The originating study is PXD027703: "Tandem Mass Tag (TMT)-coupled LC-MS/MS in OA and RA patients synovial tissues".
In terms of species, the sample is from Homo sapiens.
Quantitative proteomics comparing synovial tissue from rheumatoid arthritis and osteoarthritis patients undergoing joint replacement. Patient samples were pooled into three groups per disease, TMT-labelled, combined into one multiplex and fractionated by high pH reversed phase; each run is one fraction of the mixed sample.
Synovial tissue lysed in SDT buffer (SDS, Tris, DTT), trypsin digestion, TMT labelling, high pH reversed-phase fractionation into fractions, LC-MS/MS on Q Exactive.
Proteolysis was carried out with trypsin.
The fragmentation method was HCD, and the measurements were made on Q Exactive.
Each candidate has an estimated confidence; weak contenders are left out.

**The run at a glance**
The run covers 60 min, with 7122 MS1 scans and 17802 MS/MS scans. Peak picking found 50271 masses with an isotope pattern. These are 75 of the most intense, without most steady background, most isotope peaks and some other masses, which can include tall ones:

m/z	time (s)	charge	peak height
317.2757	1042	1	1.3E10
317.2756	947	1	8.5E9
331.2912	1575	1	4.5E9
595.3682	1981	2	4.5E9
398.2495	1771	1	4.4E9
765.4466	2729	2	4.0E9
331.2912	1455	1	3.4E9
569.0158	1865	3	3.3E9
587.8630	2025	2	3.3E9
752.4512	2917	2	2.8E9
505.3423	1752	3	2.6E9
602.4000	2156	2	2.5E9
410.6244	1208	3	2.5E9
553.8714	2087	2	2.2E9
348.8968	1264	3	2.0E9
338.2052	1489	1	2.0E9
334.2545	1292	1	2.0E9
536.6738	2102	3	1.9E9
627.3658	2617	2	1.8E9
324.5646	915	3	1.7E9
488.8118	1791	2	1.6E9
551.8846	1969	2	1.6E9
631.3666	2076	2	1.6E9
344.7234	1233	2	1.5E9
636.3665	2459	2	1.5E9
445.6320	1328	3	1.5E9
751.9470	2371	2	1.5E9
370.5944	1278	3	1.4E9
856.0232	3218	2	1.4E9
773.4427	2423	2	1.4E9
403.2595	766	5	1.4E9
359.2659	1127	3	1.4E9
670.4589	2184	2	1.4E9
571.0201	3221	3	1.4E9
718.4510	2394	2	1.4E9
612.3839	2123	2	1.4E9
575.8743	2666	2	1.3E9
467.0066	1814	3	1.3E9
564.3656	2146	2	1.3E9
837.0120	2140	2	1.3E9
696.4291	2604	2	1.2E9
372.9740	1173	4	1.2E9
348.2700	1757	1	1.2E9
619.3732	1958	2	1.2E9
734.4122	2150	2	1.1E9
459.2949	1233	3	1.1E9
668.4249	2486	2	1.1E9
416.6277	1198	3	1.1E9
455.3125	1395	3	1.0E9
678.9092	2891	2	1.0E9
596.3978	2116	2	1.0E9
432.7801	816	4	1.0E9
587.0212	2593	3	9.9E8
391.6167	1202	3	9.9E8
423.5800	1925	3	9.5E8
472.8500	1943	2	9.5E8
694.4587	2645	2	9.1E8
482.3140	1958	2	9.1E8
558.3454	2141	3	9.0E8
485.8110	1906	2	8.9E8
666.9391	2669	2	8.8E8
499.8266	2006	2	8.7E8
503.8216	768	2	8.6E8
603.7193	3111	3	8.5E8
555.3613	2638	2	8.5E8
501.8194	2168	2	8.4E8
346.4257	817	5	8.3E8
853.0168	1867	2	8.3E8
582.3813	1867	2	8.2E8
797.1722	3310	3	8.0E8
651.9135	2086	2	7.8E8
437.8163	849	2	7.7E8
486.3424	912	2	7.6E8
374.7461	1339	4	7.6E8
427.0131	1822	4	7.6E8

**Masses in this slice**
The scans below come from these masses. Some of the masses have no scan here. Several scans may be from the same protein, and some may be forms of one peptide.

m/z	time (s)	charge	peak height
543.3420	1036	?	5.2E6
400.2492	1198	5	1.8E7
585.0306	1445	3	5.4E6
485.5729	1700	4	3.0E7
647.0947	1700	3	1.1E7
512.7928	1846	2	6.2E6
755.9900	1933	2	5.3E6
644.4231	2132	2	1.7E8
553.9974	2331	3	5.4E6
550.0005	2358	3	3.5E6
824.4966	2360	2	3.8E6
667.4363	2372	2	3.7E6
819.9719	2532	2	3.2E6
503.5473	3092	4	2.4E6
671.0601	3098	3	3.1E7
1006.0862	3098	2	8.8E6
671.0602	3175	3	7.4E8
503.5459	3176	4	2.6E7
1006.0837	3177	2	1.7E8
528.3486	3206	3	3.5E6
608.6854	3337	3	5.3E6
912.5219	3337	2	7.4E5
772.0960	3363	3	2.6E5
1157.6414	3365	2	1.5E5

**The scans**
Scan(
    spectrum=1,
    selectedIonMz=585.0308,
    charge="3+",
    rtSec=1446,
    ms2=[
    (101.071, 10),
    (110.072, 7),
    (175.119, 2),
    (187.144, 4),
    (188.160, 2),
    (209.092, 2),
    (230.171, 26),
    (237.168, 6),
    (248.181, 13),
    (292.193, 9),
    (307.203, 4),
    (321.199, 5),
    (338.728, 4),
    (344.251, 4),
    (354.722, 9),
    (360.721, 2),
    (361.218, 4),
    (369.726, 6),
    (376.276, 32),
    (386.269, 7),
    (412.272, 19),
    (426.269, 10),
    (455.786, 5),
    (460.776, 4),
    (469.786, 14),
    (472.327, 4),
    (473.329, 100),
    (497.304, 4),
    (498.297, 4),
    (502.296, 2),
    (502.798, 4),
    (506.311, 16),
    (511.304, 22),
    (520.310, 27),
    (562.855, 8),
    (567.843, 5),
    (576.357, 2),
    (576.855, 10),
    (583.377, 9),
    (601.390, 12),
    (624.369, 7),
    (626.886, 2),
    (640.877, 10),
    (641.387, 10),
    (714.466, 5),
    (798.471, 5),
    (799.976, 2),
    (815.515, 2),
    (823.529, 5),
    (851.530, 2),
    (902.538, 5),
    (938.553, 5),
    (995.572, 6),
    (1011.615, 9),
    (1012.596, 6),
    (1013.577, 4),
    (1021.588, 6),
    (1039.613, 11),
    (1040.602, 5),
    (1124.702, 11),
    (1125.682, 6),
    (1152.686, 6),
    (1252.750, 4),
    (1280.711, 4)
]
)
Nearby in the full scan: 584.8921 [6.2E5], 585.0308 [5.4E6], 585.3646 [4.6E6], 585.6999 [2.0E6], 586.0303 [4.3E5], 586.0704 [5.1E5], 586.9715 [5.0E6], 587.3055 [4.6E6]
Fragment ions:
Imm-Q	101.07
tag ion	230.17
y2++	237.17
b4++	321.20
b5-H2O++	360.72
b5-NH3++	361.22
b5++	369.73
y1	376.28
b1	386.27
b6++	426.27
b7-H2O++	460.78
b7++	469.79
y2	473.33
b8-H2O++	511.30
b8++	520.31
b9-H2O++	567.84
b9++	576.86
y3-H2O	583.38
y3	601.39
b4-NH3	624.37
y10-H2O++	626.89
b10++	640.88
b4	641.39
y4	714.47
y5	815.52
a6	823.53
b6	851.53
y6	902.54
b7	938.55
a8	1011.62
b8-H2O	1021.59
b8	1039.61
a9	1124.70
b9	1152.69
y10-H2O	1252.75
Proposed peptides:
1. [TMT6plex]-RPASPISTIQPK[TMT6plex], 99%
Source protein: Complement component C8 gamma chain (C8G, P07360)

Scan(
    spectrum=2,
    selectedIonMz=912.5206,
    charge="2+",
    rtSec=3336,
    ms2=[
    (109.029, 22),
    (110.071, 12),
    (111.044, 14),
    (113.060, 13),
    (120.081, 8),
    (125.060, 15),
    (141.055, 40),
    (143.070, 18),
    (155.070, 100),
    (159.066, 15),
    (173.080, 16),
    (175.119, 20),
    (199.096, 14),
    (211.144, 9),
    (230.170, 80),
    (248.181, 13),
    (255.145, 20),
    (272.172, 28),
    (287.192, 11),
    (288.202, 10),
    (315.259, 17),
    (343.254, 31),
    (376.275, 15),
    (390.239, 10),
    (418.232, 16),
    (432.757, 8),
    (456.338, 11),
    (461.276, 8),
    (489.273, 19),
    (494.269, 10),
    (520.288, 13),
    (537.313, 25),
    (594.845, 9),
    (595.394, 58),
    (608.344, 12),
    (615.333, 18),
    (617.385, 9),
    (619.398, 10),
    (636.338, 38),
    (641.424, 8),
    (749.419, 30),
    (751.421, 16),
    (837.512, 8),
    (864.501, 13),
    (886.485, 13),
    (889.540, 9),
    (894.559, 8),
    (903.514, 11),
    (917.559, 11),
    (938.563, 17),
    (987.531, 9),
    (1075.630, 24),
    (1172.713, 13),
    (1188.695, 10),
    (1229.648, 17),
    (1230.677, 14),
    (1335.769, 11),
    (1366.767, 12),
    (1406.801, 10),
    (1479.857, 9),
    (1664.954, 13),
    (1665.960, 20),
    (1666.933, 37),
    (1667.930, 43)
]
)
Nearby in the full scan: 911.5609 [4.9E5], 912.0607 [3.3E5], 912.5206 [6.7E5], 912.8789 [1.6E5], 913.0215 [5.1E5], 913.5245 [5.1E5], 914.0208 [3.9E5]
Fragment ions:
Imm-H	110.07
Imm-F	120.08
y1	175.12
tag ion	230.17
y2-NH3	255.15
y2	272.17
b1	287.19
a2	390.24
b2	418.23
a3	461.28
b3	489.27
b7++	494.27
y5	595.39
a4	608.34
b9++	615.33
b4	636.34
b5	749.42
y7	837.51
b6	886.49
parent-H2O++	903.51
y8	938.56
b7	987.53
y9	1075.63
y10	1188.70
b9	1229.65
y11	1335.77
y12	1406.80
Proposed peptides:
1. [TMT6plex]-GMAFLHTLEPLIPR, 99%
Source protein: Scaffold protein ILK (ILK, Q13418)

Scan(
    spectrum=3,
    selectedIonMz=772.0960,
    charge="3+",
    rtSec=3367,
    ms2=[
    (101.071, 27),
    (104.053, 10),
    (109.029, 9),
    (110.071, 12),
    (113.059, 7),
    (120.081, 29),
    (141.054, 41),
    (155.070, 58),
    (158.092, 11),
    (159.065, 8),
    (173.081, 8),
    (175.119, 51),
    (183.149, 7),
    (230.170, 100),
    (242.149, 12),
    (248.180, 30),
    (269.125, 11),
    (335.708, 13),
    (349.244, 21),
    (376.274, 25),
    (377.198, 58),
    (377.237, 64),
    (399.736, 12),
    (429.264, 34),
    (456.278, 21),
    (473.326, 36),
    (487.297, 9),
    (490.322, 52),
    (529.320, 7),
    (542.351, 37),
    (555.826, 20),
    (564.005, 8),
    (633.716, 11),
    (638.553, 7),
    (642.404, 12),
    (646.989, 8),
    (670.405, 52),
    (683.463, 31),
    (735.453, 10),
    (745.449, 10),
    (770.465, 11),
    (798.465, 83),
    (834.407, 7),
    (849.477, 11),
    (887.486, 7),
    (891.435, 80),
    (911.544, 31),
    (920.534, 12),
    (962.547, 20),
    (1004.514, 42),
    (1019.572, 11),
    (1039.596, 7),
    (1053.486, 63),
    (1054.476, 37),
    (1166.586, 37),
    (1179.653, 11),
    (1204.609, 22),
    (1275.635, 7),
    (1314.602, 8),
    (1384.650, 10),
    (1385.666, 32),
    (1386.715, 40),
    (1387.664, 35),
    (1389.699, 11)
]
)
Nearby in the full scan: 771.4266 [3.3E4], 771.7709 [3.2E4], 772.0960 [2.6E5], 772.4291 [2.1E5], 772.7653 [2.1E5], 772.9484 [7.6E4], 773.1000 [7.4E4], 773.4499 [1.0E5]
Fragment ions:
Imm-Q	101.07
Imm-M	104.05
y1-NH3	158.09
y1	175.12
tag ion	230.17
b2	429.26
y4	487.30
b3	542.35
b4	670.41
a5	770.47
b5	798.47
y7	834.41
y8	891.44
b6	911.54
y9	1004.51
b7	1039.60
b9-H2O	1179.65
y13-NH3	1386.72
Proposed peptides:
1. [TMT6plex]-AQLQQIQASLLGSMEQALR, 99%
Source protein: Hexokinase-3 (HK3, P52790)

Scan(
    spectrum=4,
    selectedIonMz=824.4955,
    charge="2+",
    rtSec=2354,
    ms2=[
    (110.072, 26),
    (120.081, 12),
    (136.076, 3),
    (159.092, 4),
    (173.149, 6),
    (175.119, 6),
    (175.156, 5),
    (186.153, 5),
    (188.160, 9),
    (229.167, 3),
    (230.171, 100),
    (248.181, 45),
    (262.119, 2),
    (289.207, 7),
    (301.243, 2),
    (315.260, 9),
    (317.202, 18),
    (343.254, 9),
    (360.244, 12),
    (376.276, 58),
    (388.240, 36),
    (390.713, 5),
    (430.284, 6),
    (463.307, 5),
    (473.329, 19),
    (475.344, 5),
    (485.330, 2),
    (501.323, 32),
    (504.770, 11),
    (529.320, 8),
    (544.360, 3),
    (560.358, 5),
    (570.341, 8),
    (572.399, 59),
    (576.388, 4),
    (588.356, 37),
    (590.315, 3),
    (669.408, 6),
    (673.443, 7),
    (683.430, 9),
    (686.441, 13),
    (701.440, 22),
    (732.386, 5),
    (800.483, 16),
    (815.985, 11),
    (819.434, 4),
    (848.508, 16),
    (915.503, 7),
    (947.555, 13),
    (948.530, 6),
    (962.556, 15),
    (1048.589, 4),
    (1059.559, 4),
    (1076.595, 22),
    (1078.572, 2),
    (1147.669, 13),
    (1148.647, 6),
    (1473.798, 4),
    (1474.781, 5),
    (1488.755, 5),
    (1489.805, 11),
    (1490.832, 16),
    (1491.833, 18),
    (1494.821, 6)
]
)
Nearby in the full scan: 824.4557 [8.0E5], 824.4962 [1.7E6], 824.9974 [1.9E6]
Fragment ions:
Imm-F	120.08
tag ion	230.17
FN internal	262.12
a1	289.21
b1	317.20
a2	360.24
y1	376.28
b2	388.24
a3	473.33
y2	475.34
b3	501.32
a4	560.36
b4-H2O	570.34
y3	572.40
b4	588.36
y4-NH3	669.41
a5	673.44
b5-H2O	683.43
y4	686.44
b5	701.44
y5	800.48
parent-NH3++	815.99
b6	848.51
y6	947.56
b7	962.56
b8-NH3	1059.56
b8	1076.60
y8	1147.67
Proposed peptides:
1. [TMT6plex]-SAISLFNNPVK[TMT6plex], 99%
Source protein: Asporin (ASPN, Q9BXN1)

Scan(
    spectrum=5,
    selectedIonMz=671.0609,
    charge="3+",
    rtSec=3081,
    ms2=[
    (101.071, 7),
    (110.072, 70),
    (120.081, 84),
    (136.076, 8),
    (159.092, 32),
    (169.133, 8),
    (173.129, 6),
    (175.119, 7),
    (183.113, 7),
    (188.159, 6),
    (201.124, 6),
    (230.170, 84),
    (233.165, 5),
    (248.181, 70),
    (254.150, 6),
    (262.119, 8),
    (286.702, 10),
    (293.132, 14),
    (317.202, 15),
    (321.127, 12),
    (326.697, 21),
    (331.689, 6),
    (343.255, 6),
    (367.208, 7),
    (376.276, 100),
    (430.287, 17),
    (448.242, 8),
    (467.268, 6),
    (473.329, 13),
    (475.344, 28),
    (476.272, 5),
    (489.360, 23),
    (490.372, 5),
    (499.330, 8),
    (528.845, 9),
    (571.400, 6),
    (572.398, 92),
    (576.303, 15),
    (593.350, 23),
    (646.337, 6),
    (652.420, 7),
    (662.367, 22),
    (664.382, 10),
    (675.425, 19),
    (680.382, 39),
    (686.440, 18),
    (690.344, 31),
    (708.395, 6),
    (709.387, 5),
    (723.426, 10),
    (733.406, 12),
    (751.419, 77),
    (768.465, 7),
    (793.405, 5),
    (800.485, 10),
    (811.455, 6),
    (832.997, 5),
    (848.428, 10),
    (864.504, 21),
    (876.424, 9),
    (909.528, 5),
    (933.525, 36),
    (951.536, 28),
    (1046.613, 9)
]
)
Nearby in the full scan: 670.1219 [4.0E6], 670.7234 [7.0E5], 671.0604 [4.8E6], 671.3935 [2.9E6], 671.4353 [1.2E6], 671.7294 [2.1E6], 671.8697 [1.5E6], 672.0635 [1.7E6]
Compared with scan 4, the neutral mass is about 363.18 Da heavier. Recurring here: that scan's b1, y1, y2, y3, y4 and y5. Moved by the same mass: that scan's b2 to 751.42 (b5 here), b3 to 864.50 (b6 here), b4 to 951.54 (b7 here).
Fragment ions:
Imm-F	120.08
Imm-Y	136.08
IS-CO internal	173.13
IS-H2O internal	183.11
IS internal	201.12
tag ion	230.17
FN internal	262.12
y3++	286.70
b1	317.20
y1	376.28
b2	430.29
y2	475.34
y3	572.40
b3	593.35
b4-H2O	662.37
b4	680.38
y4	686.44
a5	723.43
b5-H2O	733.41
b5	751.42
y5	800.49
b6	864.50
b7-H2O	933.53
b7	951.54
b8-H2O	1046.61
Proposed peptides:
1. [TMT6plex]-SLYSAISLFNNPVK[TMT6plex], 99%
Source protein: Asporin (ASPN, Q9BXN1)
Probable second peptide in the scan: [TMT6plex]-NSQSFFSGLFGGSSK[TMT6plex], 3+, precursor 670.03. Ions: b4 646.34, y5 664.38, b5 793.41, y6 811.46

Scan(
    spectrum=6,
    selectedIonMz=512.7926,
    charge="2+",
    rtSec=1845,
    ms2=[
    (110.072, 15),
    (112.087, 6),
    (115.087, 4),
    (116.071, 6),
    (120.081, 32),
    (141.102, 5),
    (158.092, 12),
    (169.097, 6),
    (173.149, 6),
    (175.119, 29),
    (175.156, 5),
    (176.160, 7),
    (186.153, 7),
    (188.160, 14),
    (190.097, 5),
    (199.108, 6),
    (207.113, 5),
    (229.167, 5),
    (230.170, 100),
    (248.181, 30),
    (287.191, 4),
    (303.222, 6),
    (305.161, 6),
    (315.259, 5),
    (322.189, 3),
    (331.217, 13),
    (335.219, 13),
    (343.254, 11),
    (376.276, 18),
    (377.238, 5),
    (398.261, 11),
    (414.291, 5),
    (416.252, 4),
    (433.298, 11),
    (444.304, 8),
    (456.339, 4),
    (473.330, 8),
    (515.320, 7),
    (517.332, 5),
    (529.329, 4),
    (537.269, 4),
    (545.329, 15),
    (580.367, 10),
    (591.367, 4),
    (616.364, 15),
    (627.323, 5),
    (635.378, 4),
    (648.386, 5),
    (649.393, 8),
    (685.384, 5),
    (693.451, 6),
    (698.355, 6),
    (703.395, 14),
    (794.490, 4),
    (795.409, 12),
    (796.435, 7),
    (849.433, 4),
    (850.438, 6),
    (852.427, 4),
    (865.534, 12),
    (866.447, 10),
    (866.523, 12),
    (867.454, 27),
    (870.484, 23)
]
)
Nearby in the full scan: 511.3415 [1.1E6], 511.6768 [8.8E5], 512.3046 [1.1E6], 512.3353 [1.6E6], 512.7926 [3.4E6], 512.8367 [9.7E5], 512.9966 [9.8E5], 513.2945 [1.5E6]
Fragment ions:
Imm-R-NH3	112.09
Imm-F	120.08
y1-NH3	158.09
y1	175.12
tag ion	230.17
y2-NH3	305.16
y2	322.19
b2	398.26
a3	517.33
b3	545.33
b4	616.36
y5	627.32
b5-H2O	685.38
y6	698.36
b5	703.40
Proposed peptides:
1. [TMT6plex]-PAFASFR, 99%
Source protein: Cytochrome P450 1B1 (CYP1B1, Q16678)

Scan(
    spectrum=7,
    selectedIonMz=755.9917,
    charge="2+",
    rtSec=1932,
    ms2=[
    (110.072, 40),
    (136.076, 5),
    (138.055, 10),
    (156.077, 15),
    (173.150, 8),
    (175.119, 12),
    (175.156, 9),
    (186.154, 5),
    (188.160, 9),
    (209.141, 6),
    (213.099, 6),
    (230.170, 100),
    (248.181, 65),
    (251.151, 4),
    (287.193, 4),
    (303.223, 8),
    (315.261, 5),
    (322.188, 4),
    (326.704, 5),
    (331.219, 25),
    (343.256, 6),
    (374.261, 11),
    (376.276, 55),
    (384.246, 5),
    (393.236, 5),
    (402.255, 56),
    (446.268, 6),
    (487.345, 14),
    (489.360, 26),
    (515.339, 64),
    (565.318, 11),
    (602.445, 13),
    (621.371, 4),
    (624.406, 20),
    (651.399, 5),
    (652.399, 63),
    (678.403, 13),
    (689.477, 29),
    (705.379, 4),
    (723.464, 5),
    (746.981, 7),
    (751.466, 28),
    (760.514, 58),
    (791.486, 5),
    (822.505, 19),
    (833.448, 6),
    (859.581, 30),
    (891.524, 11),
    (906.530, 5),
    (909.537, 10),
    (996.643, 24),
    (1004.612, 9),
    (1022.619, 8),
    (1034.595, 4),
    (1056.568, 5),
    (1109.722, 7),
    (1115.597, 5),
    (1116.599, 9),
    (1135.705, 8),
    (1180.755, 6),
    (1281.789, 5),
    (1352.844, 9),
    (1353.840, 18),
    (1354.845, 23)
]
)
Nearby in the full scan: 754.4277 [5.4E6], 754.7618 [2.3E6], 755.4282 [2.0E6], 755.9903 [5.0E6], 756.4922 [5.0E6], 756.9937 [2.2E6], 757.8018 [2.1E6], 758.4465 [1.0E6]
Fragment ions:
Imm-H	110.07
tag ion	230.17
LH internal	251.15
a1	303.22
ALH internal	322.19
b1	331.22
a2	374.26
y1	376.28
b2-H2O	384.25
b2	402.26
b7-H2O++	446.27
a3	487.35
y2	489.36
b3	515.34
y3	602.45
a4	624.41
b4	652.40
y4	689.48
parent-H2O++	746.98
b5	751.47
y5	760.51
b6	822.51
y6	859.58
b7-H2O	891.52
b7	909.54
y7	996.64
b8-H2O	1004.61
b8	1022.62
y8	1109.72
b9	1135.71
y9	1180.76
Proposed peptides:
1. [TMT6plex]-TALHVASLIK[TMT6plex], 99%
Source protein: Aldehyde dehydrogenase 1A1 (ALDH1A1, P00352)

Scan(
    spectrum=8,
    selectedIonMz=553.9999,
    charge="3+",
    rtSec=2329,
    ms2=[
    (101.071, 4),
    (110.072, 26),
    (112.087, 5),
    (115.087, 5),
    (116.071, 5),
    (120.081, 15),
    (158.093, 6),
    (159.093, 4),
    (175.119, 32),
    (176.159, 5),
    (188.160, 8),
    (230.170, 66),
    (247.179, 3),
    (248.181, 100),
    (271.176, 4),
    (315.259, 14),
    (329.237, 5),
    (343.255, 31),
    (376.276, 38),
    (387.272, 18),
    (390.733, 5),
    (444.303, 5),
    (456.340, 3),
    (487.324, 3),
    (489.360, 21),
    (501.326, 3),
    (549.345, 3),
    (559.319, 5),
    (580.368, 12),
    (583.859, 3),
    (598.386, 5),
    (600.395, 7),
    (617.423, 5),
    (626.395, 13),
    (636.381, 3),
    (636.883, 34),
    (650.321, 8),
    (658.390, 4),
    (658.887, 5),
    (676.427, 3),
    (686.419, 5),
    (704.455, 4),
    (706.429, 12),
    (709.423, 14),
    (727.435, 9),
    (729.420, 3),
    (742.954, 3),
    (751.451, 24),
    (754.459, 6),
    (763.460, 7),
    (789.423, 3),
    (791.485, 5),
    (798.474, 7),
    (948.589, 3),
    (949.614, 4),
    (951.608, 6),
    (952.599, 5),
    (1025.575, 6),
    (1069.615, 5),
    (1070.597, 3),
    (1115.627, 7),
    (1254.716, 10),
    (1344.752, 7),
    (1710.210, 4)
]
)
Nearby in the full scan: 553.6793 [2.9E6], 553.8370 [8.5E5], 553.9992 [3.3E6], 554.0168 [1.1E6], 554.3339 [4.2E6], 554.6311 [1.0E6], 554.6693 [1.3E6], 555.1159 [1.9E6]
Fragment ions:
Imm-Q	101.07
Imm-W	159.09
tag ion	230.17
a1	315.26
b1	343.26
y1	376.28
y2	489.36
a3	598.39
y3-NH3	600.40
y3	617.42
b3	626.40
y4	704.46
b4-H2O	709.42
b4	727.44
y5	791.49
b5	798.47
b8-H2O	1025.58
Proposed peptides:
1. [TMT6plex]-IPWTAASSQLK[TMT6plex], 99%
Source protein: SRA stem-loop-interacting RNA-binding protein, mitochondrial (SLIRP, Q9GZT3)

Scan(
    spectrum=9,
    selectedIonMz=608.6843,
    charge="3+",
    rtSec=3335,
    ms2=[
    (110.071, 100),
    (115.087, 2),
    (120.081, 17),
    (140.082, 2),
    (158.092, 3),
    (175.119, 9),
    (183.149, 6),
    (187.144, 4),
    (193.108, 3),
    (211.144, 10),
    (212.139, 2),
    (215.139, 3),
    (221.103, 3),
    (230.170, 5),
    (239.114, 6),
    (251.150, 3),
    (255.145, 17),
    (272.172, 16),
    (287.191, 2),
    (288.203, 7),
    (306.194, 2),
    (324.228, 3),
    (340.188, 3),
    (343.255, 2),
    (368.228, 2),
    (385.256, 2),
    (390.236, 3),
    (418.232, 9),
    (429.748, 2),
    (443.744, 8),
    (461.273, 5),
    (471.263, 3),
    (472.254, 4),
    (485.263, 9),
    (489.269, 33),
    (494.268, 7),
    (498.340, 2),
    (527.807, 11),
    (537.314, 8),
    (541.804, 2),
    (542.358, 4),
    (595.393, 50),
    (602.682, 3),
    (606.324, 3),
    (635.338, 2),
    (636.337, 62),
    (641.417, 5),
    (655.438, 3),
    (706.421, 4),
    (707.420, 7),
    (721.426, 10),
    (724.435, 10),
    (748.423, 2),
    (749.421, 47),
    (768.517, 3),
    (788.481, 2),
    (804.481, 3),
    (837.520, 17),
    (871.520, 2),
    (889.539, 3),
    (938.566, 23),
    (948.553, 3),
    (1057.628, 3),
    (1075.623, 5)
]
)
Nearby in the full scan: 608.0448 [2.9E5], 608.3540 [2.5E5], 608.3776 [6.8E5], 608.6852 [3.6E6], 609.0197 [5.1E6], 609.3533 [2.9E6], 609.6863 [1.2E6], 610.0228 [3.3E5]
Same neutral mass as scan 2, at another charge and at about the same time. Shared peaks include that scan's b5, b7++, y1, y2, y5, y7, y8 and y9.
Fragment ions:
Imm-H	110.07
Imm-F	120.08
y1-NH3	158.09
y1	175.12
PL-CO internal	183.15
TL-CO internal	187.14
PL internal	211.14
TL internal	215.14
HT-H2O internal	221.10
tag ion	230.17
HT internal	239.11
LH internal	251.15
y2-NH3	255.15
y2	272.17
b1	287.19
PLI internal	324.23
LEP internal	340.19
y3-NH3	368.23
y3	385.26
a2	390.24
b2	418.23
b6++	443.74
a3	461.27
b3-H2O	471.26
b7-H2O++	485.26
b3	489.27
b7++	494.27
y4	498.34
b8-H2O++	541.80
y5	595.39
parent-H2O+++	602.68
b9-H2O++	606.32
b4	636.34
y6-H2O	706.42
a5	721.43
y6	724.44
b5	749.42
y7	837.52
y8	938.57
y9	1075.62
Proposed peptides:
1. [TMT6plex]-GMAFLHTLEPLIPR, 99%
Source protein: Scaffold protein ILK (ILK, Q13418)

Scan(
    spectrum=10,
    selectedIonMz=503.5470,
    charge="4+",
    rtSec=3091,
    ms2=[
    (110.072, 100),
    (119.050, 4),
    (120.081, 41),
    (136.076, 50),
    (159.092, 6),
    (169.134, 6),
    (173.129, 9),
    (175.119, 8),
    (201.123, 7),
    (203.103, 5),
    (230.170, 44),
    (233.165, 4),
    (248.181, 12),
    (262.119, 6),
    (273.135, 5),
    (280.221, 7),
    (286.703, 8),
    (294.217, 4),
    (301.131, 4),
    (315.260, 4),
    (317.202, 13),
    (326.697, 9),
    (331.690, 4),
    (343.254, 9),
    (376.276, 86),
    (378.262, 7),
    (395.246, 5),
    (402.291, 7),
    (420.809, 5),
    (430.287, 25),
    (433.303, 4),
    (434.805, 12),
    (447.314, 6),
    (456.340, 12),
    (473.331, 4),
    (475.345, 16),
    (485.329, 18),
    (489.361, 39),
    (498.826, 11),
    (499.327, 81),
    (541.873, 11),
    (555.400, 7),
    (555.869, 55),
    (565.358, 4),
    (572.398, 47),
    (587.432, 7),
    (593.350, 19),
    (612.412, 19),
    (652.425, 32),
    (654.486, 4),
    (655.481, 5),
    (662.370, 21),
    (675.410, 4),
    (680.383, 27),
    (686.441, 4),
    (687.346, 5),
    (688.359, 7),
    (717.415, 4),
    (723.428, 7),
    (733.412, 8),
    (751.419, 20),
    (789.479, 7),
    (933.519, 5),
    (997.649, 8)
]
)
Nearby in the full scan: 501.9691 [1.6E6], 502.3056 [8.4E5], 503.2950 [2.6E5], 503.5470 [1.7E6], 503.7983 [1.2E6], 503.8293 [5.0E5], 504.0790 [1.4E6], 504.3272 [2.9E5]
Same neutral mass as scan 5, in a different charge state and at about the same time. Shared peaks include scan 5's b3, b4, b5, y1, y2, y3, y3++ and y4.
Fragment ions:
Imm-F	120.08
Imm-Y	136.08
tag ion	230.17
y3++	286.70
b1	317.20
y1	376.28
a2	402.29
b2	430.29
y2	475.35
a3	565.36
y3	572.40
b3	593.35
b4-H2O	662.37
b4	680.38
y4	686.44
a5	723.43
b5-H2O	733.41
b5	751.42
b7-H2O	933.52
Proposed peptides:
1. [TMT6plex]-SLYSAISLFNNPVK[TMT6plex], 99%
Source protein: Asporin (ASPN, Q9BXN1)

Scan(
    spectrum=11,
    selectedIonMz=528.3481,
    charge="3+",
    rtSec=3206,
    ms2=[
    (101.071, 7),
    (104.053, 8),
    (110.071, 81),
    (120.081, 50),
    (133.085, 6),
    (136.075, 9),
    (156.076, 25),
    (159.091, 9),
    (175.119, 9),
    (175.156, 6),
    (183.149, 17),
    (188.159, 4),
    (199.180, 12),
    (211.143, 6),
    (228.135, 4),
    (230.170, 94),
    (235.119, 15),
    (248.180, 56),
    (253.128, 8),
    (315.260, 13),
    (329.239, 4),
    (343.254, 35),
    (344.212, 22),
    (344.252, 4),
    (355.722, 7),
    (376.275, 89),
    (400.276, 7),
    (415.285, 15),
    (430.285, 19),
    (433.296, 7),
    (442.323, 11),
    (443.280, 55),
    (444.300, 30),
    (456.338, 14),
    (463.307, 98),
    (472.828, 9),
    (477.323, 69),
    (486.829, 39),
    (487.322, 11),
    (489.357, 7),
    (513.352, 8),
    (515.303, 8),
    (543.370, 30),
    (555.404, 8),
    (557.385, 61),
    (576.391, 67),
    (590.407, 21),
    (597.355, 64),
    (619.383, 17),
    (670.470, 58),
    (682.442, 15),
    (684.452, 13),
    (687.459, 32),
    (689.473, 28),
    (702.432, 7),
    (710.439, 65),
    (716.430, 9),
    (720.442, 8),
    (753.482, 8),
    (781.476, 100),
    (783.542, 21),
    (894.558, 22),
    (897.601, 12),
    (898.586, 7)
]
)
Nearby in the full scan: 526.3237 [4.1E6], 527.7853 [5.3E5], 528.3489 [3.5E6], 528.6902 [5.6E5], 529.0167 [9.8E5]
Fragment ions:
tag ion	230.17
b1	344.21
y1	376.28
a2	415.29
b2	443.28
y2	463.31
y8-H2O++	513.35
y3	576.39
b4	597.36
a5	682.44
y4	689.47
b5	710.44
a6	753.48
b6	781.48
b7	894.56
Proposed peptides:
1. [TMT6plex]-NVPGLAILLSK[TMT6plex], 99%
Source protein: Ribonuclease P protein subunit p25 (RPP25, Q9BUL9)

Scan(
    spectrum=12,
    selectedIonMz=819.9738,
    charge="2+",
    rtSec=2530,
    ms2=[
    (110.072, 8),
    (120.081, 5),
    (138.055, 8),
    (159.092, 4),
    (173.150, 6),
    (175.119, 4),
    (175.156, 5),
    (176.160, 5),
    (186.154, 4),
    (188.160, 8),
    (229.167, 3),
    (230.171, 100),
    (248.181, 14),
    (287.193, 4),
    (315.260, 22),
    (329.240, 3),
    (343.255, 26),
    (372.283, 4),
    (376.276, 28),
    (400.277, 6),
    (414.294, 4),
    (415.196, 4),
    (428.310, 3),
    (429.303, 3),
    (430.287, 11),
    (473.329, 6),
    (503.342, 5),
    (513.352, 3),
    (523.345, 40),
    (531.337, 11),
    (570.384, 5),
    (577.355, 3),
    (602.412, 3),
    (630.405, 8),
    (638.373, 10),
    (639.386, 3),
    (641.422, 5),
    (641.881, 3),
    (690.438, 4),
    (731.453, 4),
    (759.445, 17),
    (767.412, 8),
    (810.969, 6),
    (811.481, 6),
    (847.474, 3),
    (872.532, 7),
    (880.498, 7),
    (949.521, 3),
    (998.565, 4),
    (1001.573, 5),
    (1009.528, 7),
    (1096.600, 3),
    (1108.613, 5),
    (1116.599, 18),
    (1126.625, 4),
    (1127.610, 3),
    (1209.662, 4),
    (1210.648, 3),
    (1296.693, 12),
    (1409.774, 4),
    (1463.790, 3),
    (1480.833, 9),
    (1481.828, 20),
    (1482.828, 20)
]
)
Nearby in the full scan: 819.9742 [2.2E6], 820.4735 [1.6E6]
Fragment ions:
Imm-F	120.08
tag ion	230.17
a1	315.26
b1	343.26
y1	376.28
b2	430.29
a3	503.34
y2	523.35
b3	531.34
a4	602.41
b4	630.41
y3	638.37
a5	731.45
b5	759.45
y4	767.41
parent-H2O++	810.97
b6	872.53
y5	880.50
b7	1001.57
y7	1108.61
b8	1116.60
y8	1209.66
y9	1296.69
Proposed peptides:
1. [TMT6plex]-ISTVELEDFK[TMT6plex], 99%
Source protein: Asporin (ASPN, Q9BXN1)

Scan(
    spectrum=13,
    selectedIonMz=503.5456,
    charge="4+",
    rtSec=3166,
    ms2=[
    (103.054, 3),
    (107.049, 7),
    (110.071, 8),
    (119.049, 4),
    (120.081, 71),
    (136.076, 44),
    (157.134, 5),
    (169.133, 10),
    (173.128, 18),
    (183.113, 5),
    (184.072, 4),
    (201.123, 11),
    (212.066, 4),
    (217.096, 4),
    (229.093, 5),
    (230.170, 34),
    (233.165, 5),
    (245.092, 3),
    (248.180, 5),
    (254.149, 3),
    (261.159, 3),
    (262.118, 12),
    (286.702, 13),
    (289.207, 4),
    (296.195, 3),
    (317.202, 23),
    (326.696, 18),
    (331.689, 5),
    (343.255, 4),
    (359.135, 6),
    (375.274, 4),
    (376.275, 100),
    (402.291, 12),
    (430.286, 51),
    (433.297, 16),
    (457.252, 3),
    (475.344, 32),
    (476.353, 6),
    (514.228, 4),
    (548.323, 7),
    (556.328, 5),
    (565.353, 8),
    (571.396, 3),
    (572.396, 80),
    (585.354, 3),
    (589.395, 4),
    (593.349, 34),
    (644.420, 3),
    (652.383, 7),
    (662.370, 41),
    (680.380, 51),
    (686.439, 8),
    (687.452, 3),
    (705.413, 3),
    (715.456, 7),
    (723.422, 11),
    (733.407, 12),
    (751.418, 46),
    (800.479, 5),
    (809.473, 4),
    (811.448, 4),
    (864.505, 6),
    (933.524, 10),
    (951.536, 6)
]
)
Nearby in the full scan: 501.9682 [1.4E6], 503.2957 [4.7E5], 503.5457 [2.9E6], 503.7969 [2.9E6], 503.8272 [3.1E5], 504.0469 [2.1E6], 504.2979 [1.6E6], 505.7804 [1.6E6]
The same precursor as scan 10. The peaks in common include scan 10's b3, b4, b5, y1, y2, y3, y3++ and y4.
Fragment ions:
Imm-F	120.08
Imm-Y	136.08
IS-CO internal	173.13
IS-H2O internal	183.11
IS internal	201.12
NN internal	229.09
tag ion	230.17
LF-CO internal	233.17
LF internal	261.16
FN internal	262.12
y3++	286.70
a1	289.21
b1	317.20
y1	376.28
a2	402.29
b2	430.29
y2	475.34
a3	565.35
y3	572.40
b3	593.35
a4	652.38
b4-H2O	662.37
b4	680.38
y4	686.44
a5	723.42
b5-H2O	733.41
b5	751.42
y5	800.48
b6	864.51
b7-H2O	933.52
b7	951.54
Proposed peptides:
1. [TMT6plex]-SLYSAISLFNNPVK[TMT6plex], 99%
Source protein: Asporin (ASPN, Q9BXN1)

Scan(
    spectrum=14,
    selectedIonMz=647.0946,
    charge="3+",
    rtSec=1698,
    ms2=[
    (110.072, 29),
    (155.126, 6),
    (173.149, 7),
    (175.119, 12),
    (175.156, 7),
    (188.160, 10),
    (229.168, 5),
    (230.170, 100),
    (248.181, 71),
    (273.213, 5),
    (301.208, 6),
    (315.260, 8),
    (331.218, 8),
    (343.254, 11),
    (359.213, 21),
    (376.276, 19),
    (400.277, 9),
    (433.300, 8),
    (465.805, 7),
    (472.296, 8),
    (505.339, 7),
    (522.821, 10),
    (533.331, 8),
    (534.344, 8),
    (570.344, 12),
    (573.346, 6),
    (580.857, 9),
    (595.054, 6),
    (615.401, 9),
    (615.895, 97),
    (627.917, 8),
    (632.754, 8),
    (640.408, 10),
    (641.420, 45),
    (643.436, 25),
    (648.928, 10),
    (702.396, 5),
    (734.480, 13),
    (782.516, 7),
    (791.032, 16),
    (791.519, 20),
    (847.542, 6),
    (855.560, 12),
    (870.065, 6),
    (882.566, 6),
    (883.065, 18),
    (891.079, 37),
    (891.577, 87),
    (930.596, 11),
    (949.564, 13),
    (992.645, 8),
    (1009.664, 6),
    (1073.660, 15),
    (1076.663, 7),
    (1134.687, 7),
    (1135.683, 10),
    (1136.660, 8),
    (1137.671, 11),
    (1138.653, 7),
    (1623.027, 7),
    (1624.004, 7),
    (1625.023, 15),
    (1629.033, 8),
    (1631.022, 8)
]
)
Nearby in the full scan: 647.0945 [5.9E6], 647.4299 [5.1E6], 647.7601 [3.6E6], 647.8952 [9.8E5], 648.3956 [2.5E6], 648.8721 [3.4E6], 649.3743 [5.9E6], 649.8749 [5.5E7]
Fragment ions:
tag ion	230.17
a1	331.22
b1	359.21
y1	376.28
y5++	400.28
y2	433.30
b4++	465.81
b2	472.30
y7++	505.34
b3	573.35
b7-NH3++	640.41
parent-NH3+++	641.42
y4	643.44
b7++	648.93
y9++	734.48
b10++	782.52
y10++	791.03
b4	930.60
y7-NH3	992.65
y7	1009.66
Proposed peptides:
1. [TMT6plex]-EITK[TMT6plex]PLRPLGK[TMT6plex], 99%
Source protein: Eukaryotic translation initiation factor 4 gamma 1 (EIF4G1, Q04637)

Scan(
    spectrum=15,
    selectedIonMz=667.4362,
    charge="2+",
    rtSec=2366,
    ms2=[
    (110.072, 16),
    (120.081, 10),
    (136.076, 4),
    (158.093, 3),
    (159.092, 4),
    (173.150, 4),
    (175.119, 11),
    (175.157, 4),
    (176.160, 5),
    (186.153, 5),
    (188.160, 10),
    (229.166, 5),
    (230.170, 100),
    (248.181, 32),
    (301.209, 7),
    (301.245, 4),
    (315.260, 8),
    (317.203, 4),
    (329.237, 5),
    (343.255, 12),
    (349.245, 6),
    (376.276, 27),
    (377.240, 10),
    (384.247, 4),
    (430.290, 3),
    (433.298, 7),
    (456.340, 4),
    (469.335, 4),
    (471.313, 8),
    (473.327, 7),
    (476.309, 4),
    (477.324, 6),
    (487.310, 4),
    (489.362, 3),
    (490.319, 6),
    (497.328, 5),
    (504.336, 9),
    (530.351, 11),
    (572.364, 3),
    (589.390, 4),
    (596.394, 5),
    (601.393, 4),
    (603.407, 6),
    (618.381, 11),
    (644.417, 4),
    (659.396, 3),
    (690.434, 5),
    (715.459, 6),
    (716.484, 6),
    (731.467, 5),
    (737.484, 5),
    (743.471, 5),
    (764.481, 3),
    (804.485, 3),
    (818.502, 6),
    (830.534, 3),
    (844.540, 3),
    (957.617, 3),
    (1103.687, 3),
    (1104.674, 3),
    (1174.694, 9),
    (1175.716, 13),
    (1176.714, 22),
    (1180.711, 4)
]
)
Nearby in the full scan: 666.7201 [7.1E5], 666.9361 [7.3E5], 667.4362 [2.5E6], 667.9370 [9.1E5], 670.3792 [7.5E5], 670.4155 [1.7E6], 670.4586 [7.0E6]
Fragment ions:
Imm-F	120.08
tag ion	230.17
a1	349.25
y1	376.28
b1	377.24
y2-NH3	487.31
b2	490.32
y2	504.34
y3	603.41
b3	618.38
y4	716.48
b4	731.47
b5	830.53
y5	844.54
y6	957.62
Proposed peptides:
1. [TMT6plex]-FIQLVQK[TMT6plex], 99%
Source protein: E3 ubiquitin-protein ligase HECTD3 (HECTD3, Q5T447)

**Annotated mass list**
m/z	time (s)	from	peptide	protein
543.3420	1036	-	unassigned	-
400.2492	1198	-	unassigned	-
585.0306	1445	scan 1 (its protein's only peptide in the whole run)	[TMT6plex]-RPASPISTIQPK[TMT6plex]	C8G (rests on one peptide)
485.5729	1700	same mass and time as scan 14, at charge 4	[TMT6plex]-EITK[TMT6plex]PLRPLGK[TMT6plex]	EIF4G1
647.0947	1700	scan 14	[TMT6plex]-EITK[TMT6plex]PLRPLGK[TMT6plex]	EIF4G1
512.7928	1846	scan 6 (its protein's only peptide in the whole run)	[TMT6plex]-PAFASFR	CYP1B1 (rests on one peptide)
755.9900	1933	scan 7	[TMT6plex]-TALHVASLIK[TMT6plex]	ALDH1A1
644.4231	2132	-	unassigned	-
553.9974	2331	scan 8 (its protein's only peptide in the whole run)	[TMT6plex]-IPWTAASSQLK[TMT6plex]	SLIRP (rests on one peptide)
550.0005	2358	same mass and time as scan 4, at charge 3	[TMT6plex]-SAISLFNNPVK[TMT6plex]	ASPN
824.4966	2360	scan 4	[TMT6plex]-SAISLFNNPVK[TMT6plex]	ASPN
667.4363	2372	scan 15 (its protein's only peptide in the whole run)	[TMT6plex]-FIQLVQK[TMT6plex]	HECTD3 (rests on one peptide)
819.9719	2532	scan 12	[TMT6plex]-ISTVELEDFK[TMT6plex]	ASPN
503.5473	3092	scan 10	[TMT6plex]-SLYSAISLFNNPVK[TMT6plex]	ASPN
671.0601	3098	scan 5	[TMT6plex]-SLYSAISLFNNPVK[TMT6plex]	ASPN
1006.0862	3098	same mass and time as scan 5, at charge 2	[TMT6plex]-SLYSAISLFNNPVK[TMT6plex]	ASPN
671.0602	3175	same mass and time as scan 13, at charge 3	[TMT6plex]-SLYSAISLFNNPVK[TMT6plex]	ASPN
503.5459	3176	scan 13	[TMT6plex]-SLYSAISLFNNPVK[TMT6plex]	ASPN
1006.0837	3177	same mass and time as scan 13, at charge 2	[TMT6plex]-SLYSAISLFNNPVK[TMT6plex]	ASPN
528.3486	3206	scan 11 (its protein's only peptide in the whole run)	[TMT6plex]-NVPGLAILLSK[TMT6plex]	RPP25 (rests on one peptide)
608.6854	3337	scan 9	[TMT6plex]-GMAFLHTLEPLIPR	ILK
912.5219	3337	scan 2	[TMT6plex]-GMAFLHTLEPLIPR	ILK
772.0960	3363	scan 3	[TMT6plex]-AQLQQIQASLLGSMEQALR	HK3
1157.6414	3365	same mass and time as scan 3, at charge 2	[TMT6plex]-AQLQQIQASLLGSMEQALR	HK3

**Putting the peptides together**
- Scans 4, 5, 10, 12 and 13: 3 peptides of Asporin (ASPN, Q9BXN1). These scans cover residues 253-262 and 342-355 of its 380 residues.